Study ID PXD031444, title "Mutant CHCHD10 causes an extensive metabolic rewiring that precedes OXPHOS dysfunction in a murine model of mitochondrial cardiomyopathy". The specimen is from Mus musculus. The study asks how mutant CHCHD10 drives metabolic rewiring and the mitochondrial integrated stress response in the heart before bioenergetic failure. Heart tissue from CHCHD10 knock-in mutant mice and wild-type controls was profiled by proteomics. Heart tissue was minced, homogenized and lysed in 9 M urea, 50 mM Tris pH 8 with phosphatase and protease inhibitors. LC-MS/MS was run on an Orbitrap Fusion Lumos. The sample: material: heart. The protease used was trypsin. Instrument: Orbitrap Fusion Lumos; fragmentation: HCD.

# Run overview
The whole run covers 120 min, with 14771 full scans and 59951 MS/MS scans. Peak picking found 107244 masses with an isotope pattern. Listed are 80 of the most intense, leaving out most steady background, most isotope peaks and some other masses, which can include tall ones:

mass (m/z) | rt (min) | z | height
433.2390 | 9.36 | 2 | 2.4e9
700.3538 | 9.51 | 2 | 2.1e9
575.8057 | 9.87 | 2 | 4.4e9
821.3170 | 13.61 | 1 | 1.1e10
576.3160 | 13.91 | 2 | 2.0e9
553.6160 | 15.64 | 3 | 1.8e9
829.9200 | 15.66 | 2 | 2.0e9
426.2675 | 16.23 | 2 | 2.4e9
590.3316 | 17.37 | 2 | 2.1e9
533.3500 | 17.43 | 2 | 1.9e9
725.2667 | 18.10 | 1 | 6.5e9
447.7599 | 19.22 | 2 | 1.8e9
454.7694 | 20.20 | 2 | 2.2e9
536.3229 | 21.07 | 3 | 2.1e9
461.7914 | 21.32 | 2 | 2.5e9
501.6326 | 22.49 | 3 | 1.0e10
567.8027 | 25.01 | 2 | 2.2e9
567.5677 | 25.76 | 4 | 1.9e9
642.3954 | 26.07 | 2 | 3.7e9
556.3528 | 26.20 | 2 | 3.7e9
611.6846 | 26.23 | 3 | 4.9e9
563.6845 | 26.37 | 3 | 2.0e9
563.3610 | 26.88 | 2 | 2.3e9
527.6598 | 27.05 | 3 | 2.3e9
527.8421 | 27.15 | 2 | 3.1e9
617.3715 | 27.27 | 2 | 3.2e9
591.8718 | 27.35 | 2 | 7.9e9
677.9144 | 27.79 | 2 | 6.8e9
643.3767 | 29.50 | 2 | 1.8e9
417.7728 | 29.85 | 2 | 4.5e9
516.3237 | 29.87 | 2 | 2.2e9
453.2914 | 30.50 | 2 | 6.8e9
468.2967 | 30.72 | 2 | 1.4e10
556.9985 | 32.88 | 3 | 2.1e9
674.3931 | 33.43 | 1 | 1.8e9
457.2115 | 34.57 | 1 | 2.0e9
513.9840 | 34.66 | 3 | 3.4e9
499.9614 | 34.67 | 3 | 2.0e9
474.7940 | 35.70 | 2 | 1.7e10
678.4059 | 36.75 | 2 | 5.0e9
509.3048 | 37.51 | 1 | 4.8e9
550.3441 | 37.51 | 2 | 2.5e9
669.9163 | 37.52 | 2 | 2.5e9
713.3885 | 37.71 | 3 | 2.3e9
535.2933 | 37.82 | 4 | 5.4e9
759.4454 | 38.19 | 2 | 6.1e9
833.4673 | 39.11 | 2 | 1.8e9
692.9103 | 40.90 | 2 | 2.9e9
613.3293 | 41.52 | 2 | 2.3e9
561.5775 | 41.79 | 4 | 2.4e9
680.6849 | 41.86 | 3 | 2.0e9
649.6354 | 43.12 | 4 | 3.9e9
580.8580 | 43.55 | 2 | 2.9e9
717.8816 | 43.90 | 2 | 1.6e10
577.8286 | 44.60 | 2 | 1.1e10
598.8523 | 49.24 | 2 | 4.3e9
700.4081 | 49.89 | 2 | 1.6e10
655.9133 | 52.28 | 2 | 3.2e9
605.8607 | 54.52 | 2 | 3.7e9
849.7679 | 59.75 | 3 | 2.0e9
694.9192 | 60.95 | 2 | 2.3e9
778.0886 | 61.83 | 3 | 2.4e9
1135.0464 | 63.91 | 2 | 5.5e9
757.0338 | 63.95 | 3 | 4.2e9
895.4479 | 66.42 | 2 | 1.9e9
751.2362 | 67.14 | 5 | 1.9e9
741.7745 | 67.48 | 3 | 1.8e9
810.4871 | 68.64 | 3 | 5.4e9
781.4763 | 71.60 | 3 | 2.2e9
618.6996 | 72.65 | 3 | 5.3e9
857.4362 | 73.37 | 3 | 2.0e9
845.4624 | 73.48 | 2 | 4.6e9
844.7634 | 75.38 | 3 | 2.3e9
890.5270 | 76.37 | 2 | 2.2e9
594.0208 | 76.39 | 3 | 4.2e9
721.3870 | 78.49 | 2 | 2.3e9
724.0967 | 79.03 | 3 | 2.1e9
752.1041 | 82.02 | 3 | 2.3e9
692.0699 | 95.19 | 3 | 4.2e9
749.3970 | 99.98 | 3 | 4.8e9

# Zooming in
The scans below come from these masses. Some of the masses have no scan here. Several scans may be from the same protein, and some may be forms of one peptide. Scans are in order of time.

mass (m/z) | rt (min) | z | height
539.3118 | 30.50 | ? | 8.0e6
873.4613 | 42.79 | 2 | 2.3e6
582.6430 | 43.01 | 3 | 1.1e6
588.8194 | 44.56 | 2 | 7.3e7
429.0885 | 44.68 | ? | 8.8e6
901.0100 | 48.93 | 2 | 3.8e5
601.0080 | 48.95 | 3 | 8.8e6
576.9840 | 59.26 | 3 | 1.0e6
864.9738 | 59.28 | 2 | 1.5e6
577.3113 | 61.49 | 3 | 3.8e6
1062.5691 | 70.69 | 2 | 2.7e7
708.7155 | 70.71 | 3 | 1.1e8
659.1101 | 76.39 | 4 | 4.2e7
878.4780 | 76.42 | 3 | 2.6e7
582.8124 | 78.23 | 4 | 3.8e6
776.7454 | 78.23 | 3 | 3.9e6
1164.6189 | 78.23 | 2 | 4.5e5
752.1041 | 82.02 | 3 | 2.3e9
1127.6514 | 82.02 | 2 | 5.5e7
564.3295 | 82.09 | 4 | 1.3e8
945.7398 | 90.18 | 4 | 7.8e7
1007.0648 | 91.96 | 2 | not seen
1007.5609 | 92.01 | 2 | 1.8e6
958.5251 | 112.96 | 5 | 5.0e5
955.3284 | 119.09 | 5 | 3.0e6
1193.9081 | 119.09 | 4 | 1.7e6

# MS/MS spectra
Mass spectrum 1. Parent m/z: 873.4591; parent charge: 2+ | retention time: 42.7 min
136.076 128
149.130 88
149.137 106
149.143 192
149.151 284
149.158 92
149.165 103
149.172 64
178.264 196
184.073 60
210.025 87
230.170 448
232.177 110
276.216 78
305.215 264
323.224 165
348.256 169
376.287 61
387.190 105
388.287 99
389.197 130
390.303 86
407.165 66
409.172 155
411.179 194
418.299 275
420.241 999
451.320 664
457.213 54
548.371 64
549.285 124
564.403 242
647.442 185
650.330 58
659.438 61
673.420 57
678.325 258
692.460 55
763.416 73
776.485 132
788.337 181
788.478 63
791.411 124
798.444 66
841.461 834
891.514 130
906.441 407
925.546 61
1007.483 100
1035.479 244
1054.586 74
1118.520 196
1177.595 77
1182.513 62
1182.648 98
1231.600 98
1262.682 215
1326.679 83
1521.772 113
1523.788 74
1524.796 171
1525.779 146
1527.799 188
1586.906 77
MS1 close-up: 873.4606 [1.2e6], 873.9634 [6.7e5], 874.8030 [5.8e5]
Suggested sequence: [+304.2071]-N[+0.9840]EEIDEM[+15.9949]IK[+304.2071] 0.99
Annotation: 420.24 b1 | 841.46 precursor-CH4SO++ | 451.32 y1 | 906.44 b5 | 305.22 tag ion | 678.33 b3 | 1035.48 b6 | 564.40 y2 | 1262.68 y8-CH4SO | 1118.52 b7-CH4SO | 647.44 y3-CH4SO | 776.49 y4-CH4SO | 891.51 y5-CH4SO | 549.29 b2 | 791.41 b4 | 1007.48 a6 | 1231.60 b8-CH4SO | 1326.68 y8 | 763.42 a4 | 1182.51 b7 | 650.33 a3

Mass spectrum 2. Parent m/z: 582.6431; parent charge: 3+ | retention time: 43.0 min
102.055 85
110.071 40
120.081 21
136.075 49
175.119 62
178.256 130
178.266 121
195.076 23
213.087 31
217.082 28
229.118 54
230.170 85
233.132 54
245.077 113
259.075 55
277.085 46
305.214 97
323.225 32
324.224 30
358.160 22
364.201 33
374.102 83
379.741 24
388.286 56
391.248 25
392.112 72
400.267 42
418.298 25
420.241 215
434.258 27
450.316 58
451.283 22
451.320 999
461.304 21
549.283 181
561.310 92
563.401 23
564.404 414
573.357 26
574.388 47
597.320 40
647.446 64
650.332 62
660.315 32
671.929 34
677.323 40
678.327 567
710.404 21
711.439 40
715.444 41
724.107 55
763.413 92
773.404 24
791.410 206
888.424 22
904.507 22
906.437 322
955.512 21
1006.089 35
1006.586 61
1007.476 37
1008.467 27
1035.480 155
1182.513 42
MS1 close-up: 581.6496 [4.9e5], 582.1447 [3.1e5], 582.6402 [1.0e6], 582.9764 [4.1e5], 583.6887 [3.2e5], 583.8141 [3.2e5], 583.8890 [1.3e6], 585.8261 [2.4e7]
Same neutral mass as scan 1, at another charge and at about the same time. The peaks in common include that scan's b2, b3, b4, b5, b6, b7, y1 and y2.
Suggested sequence: [+304.2071]-N[+0.9840]EEIDEM[+15.9949]IK[+304.2071] 0.99
Annotation: 451.32 y1 | 678.33 b3 | 564.40 y2 | 906.44 b5 | 420.24 b1 | 791.41 b4 | 549.28 b2 | 1035.48 b6 | 245.08 internal DE | 305.21 tag ion | 561.31 precursor-CH4SO+++ | 763.41 a4 | 102.06 E immonium | 374.10 internal DEM[+15.9949]-H2O | 392.11 internal DEM[+15.9949] | 647.45 y3-CH4SO | 650.33 a3 | 259.08 internal EM[+15.9949]-H2O | 229.12 internal ID | 277.09 internal EM[+15.9949] | 1182.51 b7 | 711.44 y3 | 660.32 b3-H2O | 217.08 internal DE-CO | 773.40 b4-H2O | 888.42 b5-H2O | 358.16 internal EID | 955.51 y5

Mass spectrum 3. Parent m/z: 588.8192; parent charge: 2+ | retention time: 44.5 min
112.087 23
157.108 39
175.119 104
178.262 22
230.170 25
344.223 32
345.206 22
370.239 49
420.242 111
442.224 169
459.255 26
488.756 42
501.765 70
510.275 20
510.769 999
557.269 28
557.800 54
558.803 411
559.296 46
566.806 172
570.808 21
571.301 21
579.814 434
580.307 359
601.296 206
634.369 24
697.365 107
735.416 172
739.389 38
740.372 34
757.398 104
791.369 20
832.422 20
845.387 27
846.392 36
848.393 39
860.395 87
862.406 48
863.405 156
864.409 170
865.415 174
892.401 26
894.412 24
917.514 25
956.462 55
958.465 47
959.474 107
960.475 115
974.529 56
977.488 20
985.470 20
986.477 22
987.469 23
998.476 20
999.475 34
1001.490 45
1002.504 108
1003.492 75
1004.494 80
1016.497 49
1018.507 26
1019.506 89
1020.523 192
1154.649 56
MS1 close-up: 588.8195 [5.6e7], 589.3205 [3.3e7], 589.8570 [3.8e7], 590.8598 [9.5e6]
Suggested sequence: [+304.2071]-DTFAALGR with a sodium ion in place of a proton (+21.982 Da); the site is not settled 0.45
Annotation: 579.81 precursor-H2O++ | 580.31 precursor-NH3++ | 735.42 y7 | 442.22 b1 | 175.12 y1 | 157.11 y1-H2O | 634.37 y6 | 112.09 R-NH3 immonium | 832.42 b5

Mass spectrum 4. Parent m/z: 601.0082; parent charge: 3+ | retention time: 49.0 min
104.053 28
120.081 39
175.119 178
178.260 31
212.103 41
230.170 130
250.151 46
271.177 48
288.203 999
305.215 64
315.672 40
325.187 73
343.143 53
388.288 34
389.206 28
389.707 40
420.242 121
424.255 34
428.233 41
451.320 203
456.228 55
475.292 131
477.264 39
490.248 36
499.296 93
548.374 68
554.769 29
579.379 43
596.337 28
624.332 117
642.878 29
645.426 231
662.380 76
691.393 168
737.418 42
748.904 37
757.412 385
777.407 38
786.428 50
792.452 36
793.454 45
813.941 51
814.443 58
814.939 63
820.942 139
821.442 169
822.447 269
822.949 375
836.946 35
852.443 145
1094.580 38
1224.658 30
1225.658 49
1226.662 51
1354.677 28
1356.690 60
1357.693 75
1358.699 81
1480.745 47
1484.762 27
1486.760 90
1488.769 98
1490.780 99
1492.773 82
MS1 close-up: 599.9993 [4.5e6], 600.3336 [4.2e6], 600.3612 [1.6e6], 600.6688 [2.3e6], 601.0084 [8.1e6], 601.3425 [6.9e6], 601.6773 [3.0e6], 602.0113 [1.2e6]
Suggested sequence: [+304.2071]-DGFIDK[+304.2071]NDLR 0.99
Annotation: 288.20 y2 | 757.41 b8++ | 175.12 y1 | 691.39 y9++ | 852.44 b5 | 475.29 y5++ | 420.24 b1 | 624.33 b3 | 662.38 internal DK[+304.2071]N | 305.22 tag ion | 271.18 y2-NH3 | 737.42 b4 | 120.08 F immonium | 477.26 b2 | 777.41 internal DK[+304.2071]ND | 748.90 b8-NH3++ | 642.88 b6++ | 596.34 a3

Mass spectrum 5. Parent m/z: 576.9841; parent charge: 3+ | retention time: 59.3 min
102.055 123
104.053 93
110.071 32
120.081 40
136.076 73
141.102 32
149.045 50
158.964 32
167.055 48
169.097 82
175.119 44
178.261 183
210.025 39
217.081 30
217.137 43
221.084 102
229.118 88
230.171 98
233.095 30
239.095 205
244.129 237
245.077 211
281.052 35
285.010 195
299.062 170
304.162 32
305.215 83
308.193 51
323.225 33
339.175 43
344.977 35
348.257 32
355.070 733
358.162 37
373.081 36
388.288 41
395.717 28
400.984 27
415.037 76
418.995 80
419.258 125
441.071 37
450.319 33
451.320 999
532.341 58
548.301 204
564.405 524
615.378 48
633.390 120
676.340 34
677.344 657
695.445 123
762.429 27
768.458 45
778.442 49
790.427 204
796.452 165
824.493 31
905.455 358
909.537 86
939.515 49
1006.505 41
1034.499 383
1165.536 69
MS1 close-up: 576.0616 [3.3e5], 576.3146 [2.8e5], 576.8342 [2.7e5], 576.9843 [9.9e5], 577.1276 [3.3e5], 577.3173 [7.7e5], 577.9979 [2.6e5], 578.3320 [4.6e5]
Against scan 1, the neutral mass is about 16.97 Da lighter. Recurring here: scan 1's y1 and y2. Shifted by that mass: scan 1's b7 to 1165.54.
Suggested sequence: [+304.2071]-NEEIDEMIK[+304.2071] 0.99
Annotation: 451.32 y1 | 677.34 b3 | 564.41 y2 | 1034.50 b6 | 905.46 b5 | 245.08 internal DE | 548.30 b2 | 790.43 b4 | 419.26 b1 | 695.45 y3 | 102.06 E immonium | 104.05 M immonium | 229.12 internal ID | 305.22 tag ion | 1165.54 b7 | 939.52 y5 | 1006.51 a6 | 358.16 internal EID | 824.49 y4 | 217.08 internal DE-CO | 762.43 a4

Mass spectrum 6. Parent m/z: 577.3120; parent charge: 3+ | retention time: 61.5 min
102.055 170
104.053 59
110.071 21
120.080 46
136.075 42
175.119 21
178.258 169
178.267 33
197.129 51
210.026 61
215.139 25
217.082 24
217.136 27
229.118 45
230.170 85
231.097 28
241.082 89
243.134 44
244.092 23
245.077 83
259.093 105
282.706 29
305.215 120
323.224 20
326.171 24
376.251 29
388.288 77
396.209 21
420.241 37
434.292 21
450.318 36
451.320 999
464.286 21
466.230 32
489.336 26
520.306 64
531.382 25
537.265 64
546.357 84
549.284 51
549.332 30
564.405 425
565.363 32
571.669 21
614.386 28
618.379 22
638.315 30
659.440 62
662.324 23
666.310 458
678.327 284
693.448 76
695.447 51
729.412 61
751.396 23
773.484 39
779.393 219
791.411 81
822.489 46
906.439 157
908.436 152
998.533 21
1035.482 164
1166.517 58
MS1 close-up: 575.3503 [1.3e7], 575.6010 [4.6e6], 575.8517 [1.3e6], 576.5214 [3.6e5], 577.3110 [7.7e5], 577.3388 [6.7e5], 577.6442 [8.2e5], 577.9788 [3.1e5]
Relative to scan 5, the neutral mass is about 0.98 Da heavier. Shared peaks include that scan's y1, y2 and y3. Moved by the same mass: that scan's b1 to 420.24, b2 to 549.28, b3 to 678.33, b4 to 791.41, b5 to 906.44.
Suggested sequence: [+304.2071]-N[+0.9840]EEIDEMIK[+304.2071] 0.99
Annotation: 451.32 y1 | 564.41 y2 | 678.33 b3 | 102.06 E immonium | 1035.48 b6 | 906.44 b5 | 305.22 tag ion | 259.09 internal EE | 241.08 internal EE-H2O | 245.08 internal DE | 791.41 b4 | 104.05 M immonium | 1166.52 b7 | 549.28 b2 | 695.45 y3 | 229.12 internal ID | 243.13 internal EI | 420.24 b1 | 282.71 y2++ | 231.10 internal EE-CO | 215.14 internal EI-CO | 217.08 internal DE-CO | 434.29 y1-NH3

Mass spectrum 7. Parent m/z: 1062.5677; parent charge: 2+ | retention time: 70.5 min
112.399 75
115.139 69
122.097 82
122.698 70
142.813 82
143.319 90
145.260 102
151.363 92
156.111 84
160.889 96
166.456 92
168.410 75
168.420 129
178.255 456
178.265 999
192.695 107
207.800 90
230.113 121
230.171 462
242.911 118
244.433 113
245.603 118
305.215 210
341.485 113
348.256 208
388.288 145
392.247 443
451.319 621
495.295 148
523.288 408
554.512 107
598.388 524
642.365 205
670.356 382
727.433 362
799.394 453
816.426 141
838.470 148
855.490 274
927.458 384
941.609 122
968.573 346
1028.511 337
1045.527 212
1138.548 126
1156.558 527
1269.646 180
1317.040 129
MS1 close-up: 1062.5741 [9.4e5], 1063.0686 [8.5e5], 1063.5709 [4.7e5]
Suggested sequence: [+304.2071]-SMFEQTQIQEFK[+304.2071] 0.99
Annotation: 451.32 y1 | 1156.56 b7 | 598.39 y2 | 799.39 b4 | 392.25 b1 | 523.29 b2 | 927.46 b5 | 670.36 b3 | 727.43 y3 | 968.57 y5 | 1028.51 b6 | 855.49 y4 | 305.22 tag ion | 642.37 a3 | 1269.65 b8 | 838.47 y4-NH3 | 495.30 a2 | 1138.55 b7-H2O | 230.11 internal QT

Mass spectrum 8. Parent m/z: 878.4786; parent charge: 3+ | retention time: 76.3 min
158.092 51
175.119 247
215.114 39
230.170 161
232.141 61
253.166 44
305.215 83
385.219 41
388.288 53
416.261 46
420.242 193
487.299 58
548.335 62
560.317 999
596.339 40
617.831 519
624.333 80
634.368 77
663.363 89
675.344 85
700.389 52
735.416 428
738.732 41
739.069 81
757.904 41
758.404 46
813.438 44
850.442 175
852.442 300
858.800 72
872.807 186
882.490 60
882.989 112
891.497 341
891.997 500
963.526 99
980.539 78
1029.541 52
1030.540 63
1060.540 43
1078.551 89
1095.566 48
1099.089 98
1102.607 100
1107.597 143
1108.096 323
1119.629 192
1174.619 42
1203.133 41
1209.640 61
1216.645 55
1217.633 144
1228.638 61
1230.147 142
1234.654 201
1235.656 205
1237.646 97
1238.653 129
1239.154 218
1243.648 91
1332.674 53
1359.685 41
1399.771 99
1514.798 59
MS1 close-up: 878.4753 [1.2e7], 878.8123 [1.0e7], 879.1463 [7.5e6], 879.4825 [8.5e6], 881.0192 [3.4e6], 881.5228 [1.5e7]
Against scan 4, the neutral mass is about 832.41 Da heavier. Shared peaks include that scan's b1, b3, b5 and y1. Shifted by that mass, divided by the ion's charge: that scan's y5++ to 891.50 (y13++ here), y9++ to 1107.60 (y17++ here).
Suggested sequence: [+304.2071]-DGFIDK[+304.2071]N[+0.9840]DLRDTFAALGR 0.99
Annotation: 560.32 y10++ | 617.83 y11++ | 892.00 y13++ isotope | 735.42 y7 | 891.50 y13++ | 1108.10 y17++ isotope | 852.44 b5 | 175.12 y1 | 1235.66 y11 isotope | 1234.65 y11 | 420.24 b1 | 1119.63 y10 | 872.81 precursor-NH3+++ | 850.44 y8 | 1217.63 y11-NH3 | 1107.60 y17++ | 1230.15 b17++ | 882.99 y13-NH3++ | 1102.61 y10-NH3 | 1399.77 b7 | 1099.09 y17-NH3++ | 663.36 internal DK[+304.2071]N[+0.9840] | 675.34 y12++ | 305.22 tag ion | 739.07 y17+++ isotope | 624.33 b3 | 634.37 y6 | 548.34 internal DK[+304.2071] | 232.14 y2 | 882.49 y13-H2O++ | 1514.80 b8 | 487.30 y5 | 1216.65 y11-H2O | 700.39 b7++ | 158.09 y1-NH3 | 416.26 y4 | 758.40 b8++ isotope | 738.73 y17+++ | 385.22 internal DLR | 757.90 b8++ | 596.34 a3 | 215.11 y2-NH3

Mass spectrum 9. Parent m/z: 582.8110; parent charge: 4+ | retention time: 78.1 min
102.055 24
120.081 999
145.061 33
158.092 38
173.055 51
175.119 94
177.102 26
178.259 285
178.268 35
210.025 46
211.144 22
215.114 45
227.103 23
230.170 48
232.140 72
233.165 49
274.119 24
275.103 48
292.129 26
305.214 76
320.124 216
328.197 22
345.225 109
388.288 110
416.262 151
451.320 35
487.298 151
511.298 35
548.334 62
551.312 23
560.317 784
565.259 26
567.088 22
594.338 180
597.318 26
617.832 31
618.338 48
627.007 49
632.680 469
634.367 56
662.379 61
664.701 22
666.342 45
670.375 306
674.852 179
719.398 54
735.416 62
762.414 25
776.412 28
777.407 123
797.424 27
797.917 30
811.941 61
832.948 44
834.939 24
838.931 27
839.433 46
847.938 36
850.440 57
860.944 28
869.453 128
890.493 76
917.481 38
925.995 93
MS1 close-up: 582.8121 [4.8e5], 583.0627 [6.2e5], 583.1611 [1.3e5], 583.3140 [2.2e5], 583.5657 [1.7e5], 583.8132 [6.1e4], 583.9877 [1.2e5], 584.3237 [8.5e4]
Compared with scan 8, this peptide measures about 305.20 Da lighter. Shared peaks include scan 8's y2, y4, y5, y6, y7, y8, y10++ and y11++.
Suggested sequence: DGFIDK[+304.2071]NDLRDTFAALGR 0.99
Annotation: 120.08 F immonium | 560.32 y10++ | 632.68 y14+++ | 670.38 y15+++ | 320.12 b3 | 594.34 y13+++ | 674.85 y12++ | 487.30 y5 | 416.26 y4 | 777.41 internal DK[+304.2071]ND | 345.23 y3 | 175.12 y1 | 305.21 tag ion | 232.14 y2 | 735.42 y7 | 548.33 internal DK[+304.2071] | 662.38 internal DK[+304.2071]N | 850.44 y8 | 634.37 y6 | 719.40 y16+++ | 173.06 b2 | 839.43 b12-H2O++ isotope | 215.11 y2-NH3 | 666.34 y12-NH3++ | 158.09 y1-NH3 | 847.94 b12++ | 145.06 a2 | 617.83 y11++ | 838.93 b12-H2O++ | 292.13 a3 | 551.31 y10-H2O++ | 328.20 y3-NH3

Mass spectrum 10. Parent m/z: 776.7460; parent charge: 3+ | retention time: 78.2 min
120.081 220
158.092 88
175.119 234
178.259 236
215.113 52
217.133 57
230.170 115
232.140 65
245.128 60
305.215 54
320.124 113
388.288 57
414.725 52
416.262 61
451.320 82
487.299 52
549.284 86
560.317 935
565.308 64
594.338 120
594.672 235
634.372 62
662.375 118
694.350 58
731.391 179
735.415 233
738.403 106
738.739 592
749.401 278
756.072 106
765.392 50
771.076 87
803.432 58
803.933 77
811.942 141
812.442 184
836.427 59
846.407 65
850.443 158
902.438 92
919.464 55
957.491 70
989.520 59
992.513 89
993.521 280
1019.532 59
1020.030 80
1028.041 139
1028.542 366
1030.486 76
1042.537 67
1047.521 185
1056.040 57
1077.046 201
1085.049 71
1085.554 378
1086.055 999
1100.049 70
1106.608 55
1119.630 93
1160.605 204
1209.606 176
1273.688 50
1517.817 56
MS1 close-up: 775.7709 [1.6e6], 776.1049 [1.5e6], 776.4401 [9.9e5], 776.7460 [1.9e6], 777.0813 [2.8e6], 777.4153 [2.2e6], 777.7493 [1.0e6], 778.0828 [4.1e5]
Same neutral mass as scan 9, in a different charge state and at about the same time. The peaks in common include that scan's y1, y2, y4, y5, y6, y7, y8 and y10++.
Suggested sequence: DGFIDK[+304.2071]NDLRDTFAALGR 0.99
Annotation: 560.32 y10++ | 175.12 y1 | 735.42 y7 | 120.08 F immonium | 731.39 b10-NH3++ | 1209.61 b8 | 850.44 y8 | 662.38 internal DK[+304.2071]N | 320.12 b3 | 738.40 y17+++ | 1119.63 y10 | 992.51 b15++ | 158.09 y1-NH3 | 771.08 precursor-NH3+++ | 232.14 y2 | 634.37 y6 | 416.26 y4 | 989.52 y9-NH3 | 305.22 tag ion | 215.11 y2-NH3 | 487.30 y5

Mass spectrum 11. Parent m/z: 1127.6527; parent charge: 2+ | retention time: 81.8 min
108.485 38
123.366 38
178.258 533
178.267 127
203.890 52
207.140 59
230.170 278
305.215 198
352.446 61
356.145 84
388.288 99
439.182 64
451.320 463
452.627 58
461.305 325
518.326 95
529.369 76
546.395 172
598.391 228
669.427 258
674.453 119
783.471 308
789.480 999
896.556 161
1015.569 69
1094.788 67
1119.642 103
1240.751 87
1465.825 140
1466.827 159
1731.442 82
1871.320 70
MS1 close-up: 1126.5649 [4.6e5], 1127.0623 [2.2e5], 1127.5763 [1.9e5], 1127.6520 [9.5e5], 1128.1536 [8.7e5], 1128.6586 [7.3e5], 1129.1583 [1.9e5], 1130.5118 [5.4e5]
Suggested sequence: LK[+304.2071]GADPEETILNAFK[+304.2071] 0.99
Annotation: 789.48 b5 | 451.32 y1 | 783.47 y4 | 669.43 y3 | 598.39 y2 | 305.22 tag ion | 546.40 b2 | 896.56 y5 | 1466.83 y10 isotope | 1465.83 y10 | 674.45 b4 | 356.15 internal PEE | 529.37 b2-NH3 | 1015.57 b7

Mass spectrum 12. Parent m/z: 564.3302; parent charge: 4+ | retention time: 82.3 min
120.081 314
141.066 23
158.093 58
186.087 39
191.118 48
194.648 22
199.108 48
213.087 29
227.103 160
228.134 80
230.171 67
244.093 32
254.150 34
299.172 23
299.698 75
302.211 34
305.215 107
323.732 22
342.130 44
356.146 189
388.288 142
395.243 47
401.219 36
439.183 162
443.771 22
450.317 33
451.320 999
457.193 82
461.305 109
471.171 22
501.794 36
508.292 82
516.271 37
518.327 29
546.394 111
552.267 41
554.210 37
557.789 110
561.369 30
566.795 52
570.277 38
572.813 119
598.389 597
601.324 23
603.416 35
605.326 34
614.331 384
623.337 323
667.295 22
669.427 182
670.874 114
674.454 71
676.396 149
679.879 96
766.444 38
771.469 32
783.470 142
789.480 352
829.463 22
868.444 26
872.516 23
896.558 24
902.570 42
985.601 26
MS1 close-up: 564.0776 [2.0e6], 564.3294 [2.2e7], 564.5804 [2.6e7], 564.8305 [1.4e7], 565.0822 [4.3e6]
Same neutral mass as scan 11, in a different charge state and at about the same time. Shared peaks include scan 11's b2, b4, b5, y1, y2, y3, y4 and y5.
Suggested sequence: LK[+304.2071]GADPEETILNAFK[+304.2071] 0.99
Annotation: 451.32 y1 | 598.39 y2 | 614.33 b9-H2O++ | 789.48 b5 | 623.34 b9++ | 120.08 F immonium | 356.15 internal PEE | 669.43 y3 | 227.10 internal PE | 676.40 internal K[+304.2071]GAD | 783.47 y4 | 572.81 b8++ | 670.87 b10-H2O++ | 546.39 b2 | 305.22 tag ion | 679.88 b10++ | 457.19 internal PEET | 508.29 b7++ | 228.13 internal LN | 299.70 y2++ | 674.45 b4 | 158.09 internal NA-CO | 199.11 internal PE-CO | 395.24 b5++ | 342.13 internal DPE | 186.09 internal NA | 570.28 internal PEETI | 766.44 y4-NH3 | 603.42 b3 | 302.21 b3++ | 244.09 internal GAD | 771.47 b5-H2O | 561.37 internal K[+304.2071]GA | 213.09 internal DP | 896.56 y5 | 299.17 internal LNA | 471.17 internal DPEE | 443.77 b6++

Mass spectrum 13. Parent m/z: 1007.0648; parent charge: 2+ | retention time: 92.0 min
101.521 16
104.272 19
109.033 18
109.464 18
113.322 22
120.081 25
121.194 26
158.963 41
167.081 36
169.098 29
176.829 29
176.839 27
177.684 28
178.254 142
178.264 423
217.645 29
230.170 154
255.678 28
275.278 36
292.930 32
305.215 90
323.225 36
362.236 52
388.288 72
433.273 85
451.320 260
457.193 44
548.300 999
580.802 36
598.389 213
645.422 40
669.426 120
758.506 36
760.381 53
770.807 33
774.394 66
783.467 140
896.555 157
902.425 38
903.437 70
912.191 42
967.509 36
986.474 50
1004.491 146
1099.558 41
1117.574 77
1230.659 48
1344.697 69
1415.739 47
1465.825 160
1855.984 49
Compared with scan 11, the neutral mass is about 241.18 Da lighter. Shared peaks include scan 11's y1, y2, y3, y4, y5 and y10. Moved by the same mass: scan 11's b4 to 433.27 (b2 here), b5 to 548.30 (b3 here), b7 to 774.39 (b5 here).
Suggested sequence: [+304.2071]-GADPEETILNAFK[+304.2071] 0.99
Annotation: 548.30 b3 | 451.32 y1 | 598.39 y2 | 1465.83 y10 | 896.56 y5 | 1004.49 b7 | 783.47 y4 | 669.43 y3 | 305.22 tag ion | 433.27 b2 | 1117.57 b8 | 903.44 b6 | 1344.70 b10 | 774.39 b5 | 362.24 b1 | 986.47 b7-H2O | 1230.66 b9 | 1415.74 b11 | 457.19 internal PEET | 1099.56 b8-H2O | 120.08 F immonium

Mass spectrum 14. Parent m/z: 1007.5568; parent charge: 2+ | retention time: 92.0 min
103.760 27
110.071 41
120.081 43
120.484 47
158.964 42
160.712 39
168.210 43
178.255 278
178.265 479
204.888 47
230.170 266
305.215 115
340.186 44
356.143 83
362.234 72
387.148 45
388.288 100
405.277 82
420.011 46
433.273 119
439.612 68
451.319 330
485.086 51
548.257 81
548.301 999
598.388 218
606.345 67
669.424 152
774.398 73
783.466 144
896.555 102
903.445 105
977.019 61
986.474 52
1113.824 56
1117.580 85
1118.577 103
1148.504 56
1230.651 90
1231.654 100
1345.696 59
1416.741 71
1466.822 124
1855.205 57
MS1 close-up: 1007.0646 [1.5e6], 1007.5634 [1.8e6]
Suggested sequence: [+304.2071]-GADPEETILNAFK[+304.2071] with an M+1 precursor 0.40; alternatively [+304.2071]-GADPEETILN[+0.9840]AFK[+304.2071] 0.20
Annotation (first sequence): 548.30 b3 | 451.32 y1 | 598.39 y2 | 669.42 y3 | 783.47 y4 | 433.27 b2 | 305.22 tag ion | 903.45 b6 | 1118.58 b8 isotope | 896.56 y5 | 1231.65 b9 isotope | 1230.65 b9 | 1117.58 b8 | 356.14 internal PEE | 405.28 a2 | 774.40 b5 | 362.23 b1 | 986.47 b7-H2O | 120.08 F immonium

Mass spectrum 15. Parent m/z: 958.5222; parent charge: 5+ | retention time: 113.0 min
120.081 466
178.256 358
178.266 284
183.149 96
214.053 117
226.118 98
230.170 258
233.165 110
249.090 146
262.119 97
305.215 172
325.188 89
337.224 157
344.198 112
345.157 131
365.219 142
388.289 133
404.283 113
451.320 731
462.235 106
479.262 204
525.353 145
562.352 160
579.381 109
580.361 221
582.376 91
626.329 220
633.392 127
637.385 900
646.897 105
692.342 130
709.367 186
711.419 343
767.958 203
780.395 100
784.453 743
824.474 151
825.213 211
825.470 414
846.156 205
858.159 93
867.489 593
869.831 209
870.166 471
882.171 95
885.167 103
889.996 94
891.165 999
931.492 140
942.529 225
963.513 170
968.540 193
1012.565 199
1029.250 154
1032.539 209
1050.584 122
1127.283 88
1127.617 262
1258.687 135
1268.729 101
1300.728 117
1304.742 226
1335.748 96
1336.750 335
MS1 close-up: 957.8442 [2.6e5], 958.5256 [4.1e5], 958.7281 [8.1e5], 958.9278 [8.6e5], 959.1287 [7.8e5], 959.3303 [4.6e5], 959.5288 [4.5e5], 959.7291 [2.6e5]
Suggested sequence: [+304.2071]-VNVK[+304.2071]NEEIDEM[+15.9949]IK[+304.2071]EAPGPINFTVFLTM[+15.9949]FGEK[+304.2071] 0.90
Annotation: 891.17 b15+++ | 637.39 y3 | 784.45 y4 | 451.32 y1 | 867.49 b14+++ | 120.08 F immonium | 825.47 b9++ | 711.42 b7++ | 1127.62 y7-H2O | 942.53 b17+++ | 580.36 y2 | 626.33 internal PGPINF | 1032.54 y6 | 479.26 internal PGPIN | 767.96 b8++ | 1012.57 b19+++ | 968.54 y6-CH4SO | 305.22 tag ion | 963.51 b11++ | 562.35 y2-H2O | 824.47 b13+++ | 249.09 internal TM[+15.9949] | 525.35 b4++ | 365.22 internal PGPI | 931.49 y5 | 633.39 internal K[+304.2071]EA | 1050.58 b20+++ | 1300.73 b14++ | 404.28 b1 | 462.24 internal NFTV | 646.90 b6++ | 226.12 internal APG | 262.12 internal NF | 890.00 b10++ | 582.38 b5++ | 325.19 internal PIN

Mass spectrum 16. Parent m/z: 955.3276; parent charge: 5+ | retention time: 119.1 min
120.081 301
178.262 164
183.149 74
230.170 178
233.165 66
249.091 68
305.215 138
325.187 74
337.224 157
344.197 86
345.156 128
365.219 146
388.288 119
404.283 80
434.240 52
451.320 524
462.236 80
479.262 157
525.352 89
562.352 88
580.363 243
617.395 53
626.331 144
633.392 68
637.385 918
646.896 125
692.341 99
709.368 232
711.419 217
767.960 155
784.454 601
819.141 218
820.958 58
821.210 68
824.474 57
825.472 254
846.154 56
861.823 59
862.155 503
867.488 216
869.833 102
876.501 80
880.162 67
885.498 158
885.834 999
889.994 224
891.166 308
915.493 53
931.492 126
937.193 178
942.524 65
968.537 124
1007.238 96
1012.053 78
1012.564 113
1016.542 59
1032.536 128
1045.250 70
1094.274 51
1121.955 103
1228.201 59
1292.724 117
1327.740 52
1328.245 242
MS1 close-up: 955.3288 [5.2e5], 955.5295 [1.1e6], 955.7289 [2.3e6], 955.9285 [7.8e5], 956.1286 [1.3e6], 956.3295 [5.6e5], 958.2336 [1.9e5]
Compared with scan 15, the neutral mass is about 15.97 Da lighter. The peaks in common include scan 15's b9++, b10++, y1, y2, y3, y4, y5 and y6. Shifted by that mass, divided by the ion's charge: that scan's b13+++ to 819.14, b14++ to 1292.72, b14+++ to 862.16, b15+++ to 885.83, b17+++ to 937.19.
Suggested sequence: [+304.2071]-VNVK[+304.2071]NEEIDEMIK[+304.2071]EAPGPINFTVFLTM[+15.9949]FGEK[+304.2071] 0.98
Annotation: 885.83 b15+++ | 637.39 y3 | 784.45 y4 | 451.32 y1 | 862.16 b14+++ | 120.08 F immonium | 825.47 b9++ | 580.36 y2 | 1328.25 b15++ | 889.99 b10++ | 819.14 b13+++ | 711.42 b7++ | 867.49 y5-CH4SO | 937.19 b17+++ | 479.26 internal PGPIN | 767.96 b8++ | 365.22 internal PGPI | 626.33 internal PGPINF | 305.22 tag ion | 1032.54 y6 | 931.49 y5 | 646.90 b6++ | 968.54 y6-CH4SO | 1292.72 b14++ | 1007.24 b19+++ | 525.35 b4++ | 562.35 y2-H2O | 404.28 b1 | 462.24 internal NFTV | 1012.05 b12++ | 325.19 internal PIN | 1045.25 b20+++ | 249.09 internal TM[+15.9949] | 633.39 internal K[+304.2071]EA | 942.52 precursor-CH4SO^5 | 1228.20 b13++ | 617.40 b3 | 1094.27 b21+++

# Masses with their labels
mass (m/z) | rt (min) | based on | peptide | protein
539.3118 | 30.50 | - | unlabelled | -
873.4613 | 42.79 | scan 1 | [+304.2071]-N[+0.9840]EEIDEM[+15.9949]IK[+304.2071] | Myl2
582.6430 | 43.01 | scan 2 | [+304.2071]-N[+0.9840]EEIDEM[+15.9949]IK[+304.2071] | Myl2
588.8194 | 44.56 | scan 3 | [+304.2071]-DTFAALGR plus a sodium ion in place of a proton (+21.982 Da), site not determined (only a guess) | Myl2 (or a close relative), if the peptide is right
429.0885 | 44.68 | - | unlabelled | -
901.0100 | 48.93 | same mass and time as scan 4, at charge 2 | [+304.2071]-DGFIDK[+304.2071]NDLR | Myl2
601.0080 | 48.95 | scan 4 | [+304.2071]-DGFIDK[+304.2071]NDLR | Myl2
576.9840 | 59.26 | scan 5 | [+304.2071]-NEEIDEMIK[+304.2071] | Myl2
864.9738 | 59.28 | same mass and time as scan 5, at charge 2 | [+304.2071]-NEEIDEMIK[+304.2071] | Myl2
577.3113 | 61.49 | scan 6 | [+304.2071]-N[+0.9840]EEIDEMIK[+304.2071] | Myl2
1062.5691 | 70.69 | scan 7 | [+304.2071]-SMFEQTQIQEFK[+304.2071] | Myl2
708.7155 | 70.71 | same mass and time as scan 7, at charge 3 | [+304.2071]-SMFEQTQIQEFK[+304.2071] | Myl2
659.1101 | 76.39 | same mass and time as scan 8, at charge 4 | [+304.2071]-DGFIDK[+304.2071]N[+0.9840]DLRDTFAALGR | Myl2
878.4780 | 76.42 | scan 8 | [+304.2071]-DGFIDK[+304.2071]N[+0.9840]DLRDTFAALGR | Myl2
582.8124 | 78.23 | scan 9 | DGFIDK[+304.2071]NDLRDTFAALGR | Myl2
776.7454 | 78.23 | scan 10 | DGFIDK[+304.2071]NDLRDTFAALGR | Myl2
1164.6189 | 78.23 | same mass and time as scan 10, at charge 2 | DGFIDK[+304.2071]NDLRDTFAALGR | Myl2
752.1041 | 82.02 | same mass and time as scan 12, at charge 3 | LK[+304.2071]GADPEETILNAFK[+304.2071] | Myl2
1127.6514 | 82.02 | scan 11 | LK[+304.2071]GADPEETILNAFK[+304.2071] | Myl2
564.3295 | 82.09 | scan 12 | LK[+304.2071]GADPEETILNAFK[+304.2071] | Myl2
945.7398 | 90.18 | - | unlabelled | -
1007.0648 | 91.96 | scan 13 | [+304.2071]-GADPEETILNAFK[+304.2071] | Myl2
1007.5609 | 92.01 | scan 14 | [+304.2071]-GADPEETILNAFK[+304.2071] with an M+1 precursor (only a guess) | Myl2, if the peptide is right
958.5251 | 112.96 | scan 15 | [+304.2071]-VNVK[+304.2071]NEEIDEM[+15.9949]IK[+304.2071]EAPGPINFTVFLTM[+15.9949]FGEK[+304.2071] | Myl2
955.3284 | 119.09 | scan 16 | [+304.2071]-VNVK[+304.2071]NEEIDEMIK[+304.2071]EAPGPINFTVFLTM[+15.9949]FGEK[+304.2071] | Myl2
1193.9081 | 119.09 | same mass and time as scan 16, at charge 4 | [+304.2071]-VNVK[+304.2071]NEEIDEMIK[+304.2071]EAPGPINFTVFLTM[+15.9949]FGEK[+304.2071] | Myl2

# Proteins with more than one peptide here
- Scans 1, 2, 4, 5, 6, 7, 8, 9, 10, 11, 12, 13, 15 and 16: 7 peptides of Myosin regulatory light chain 2, ventricular/cardiac muscle isoform (Myl2, P51667). These scans cover residues 19-30 and 41-104 of its 166 residues. Scans 3 and 14 may belong here too.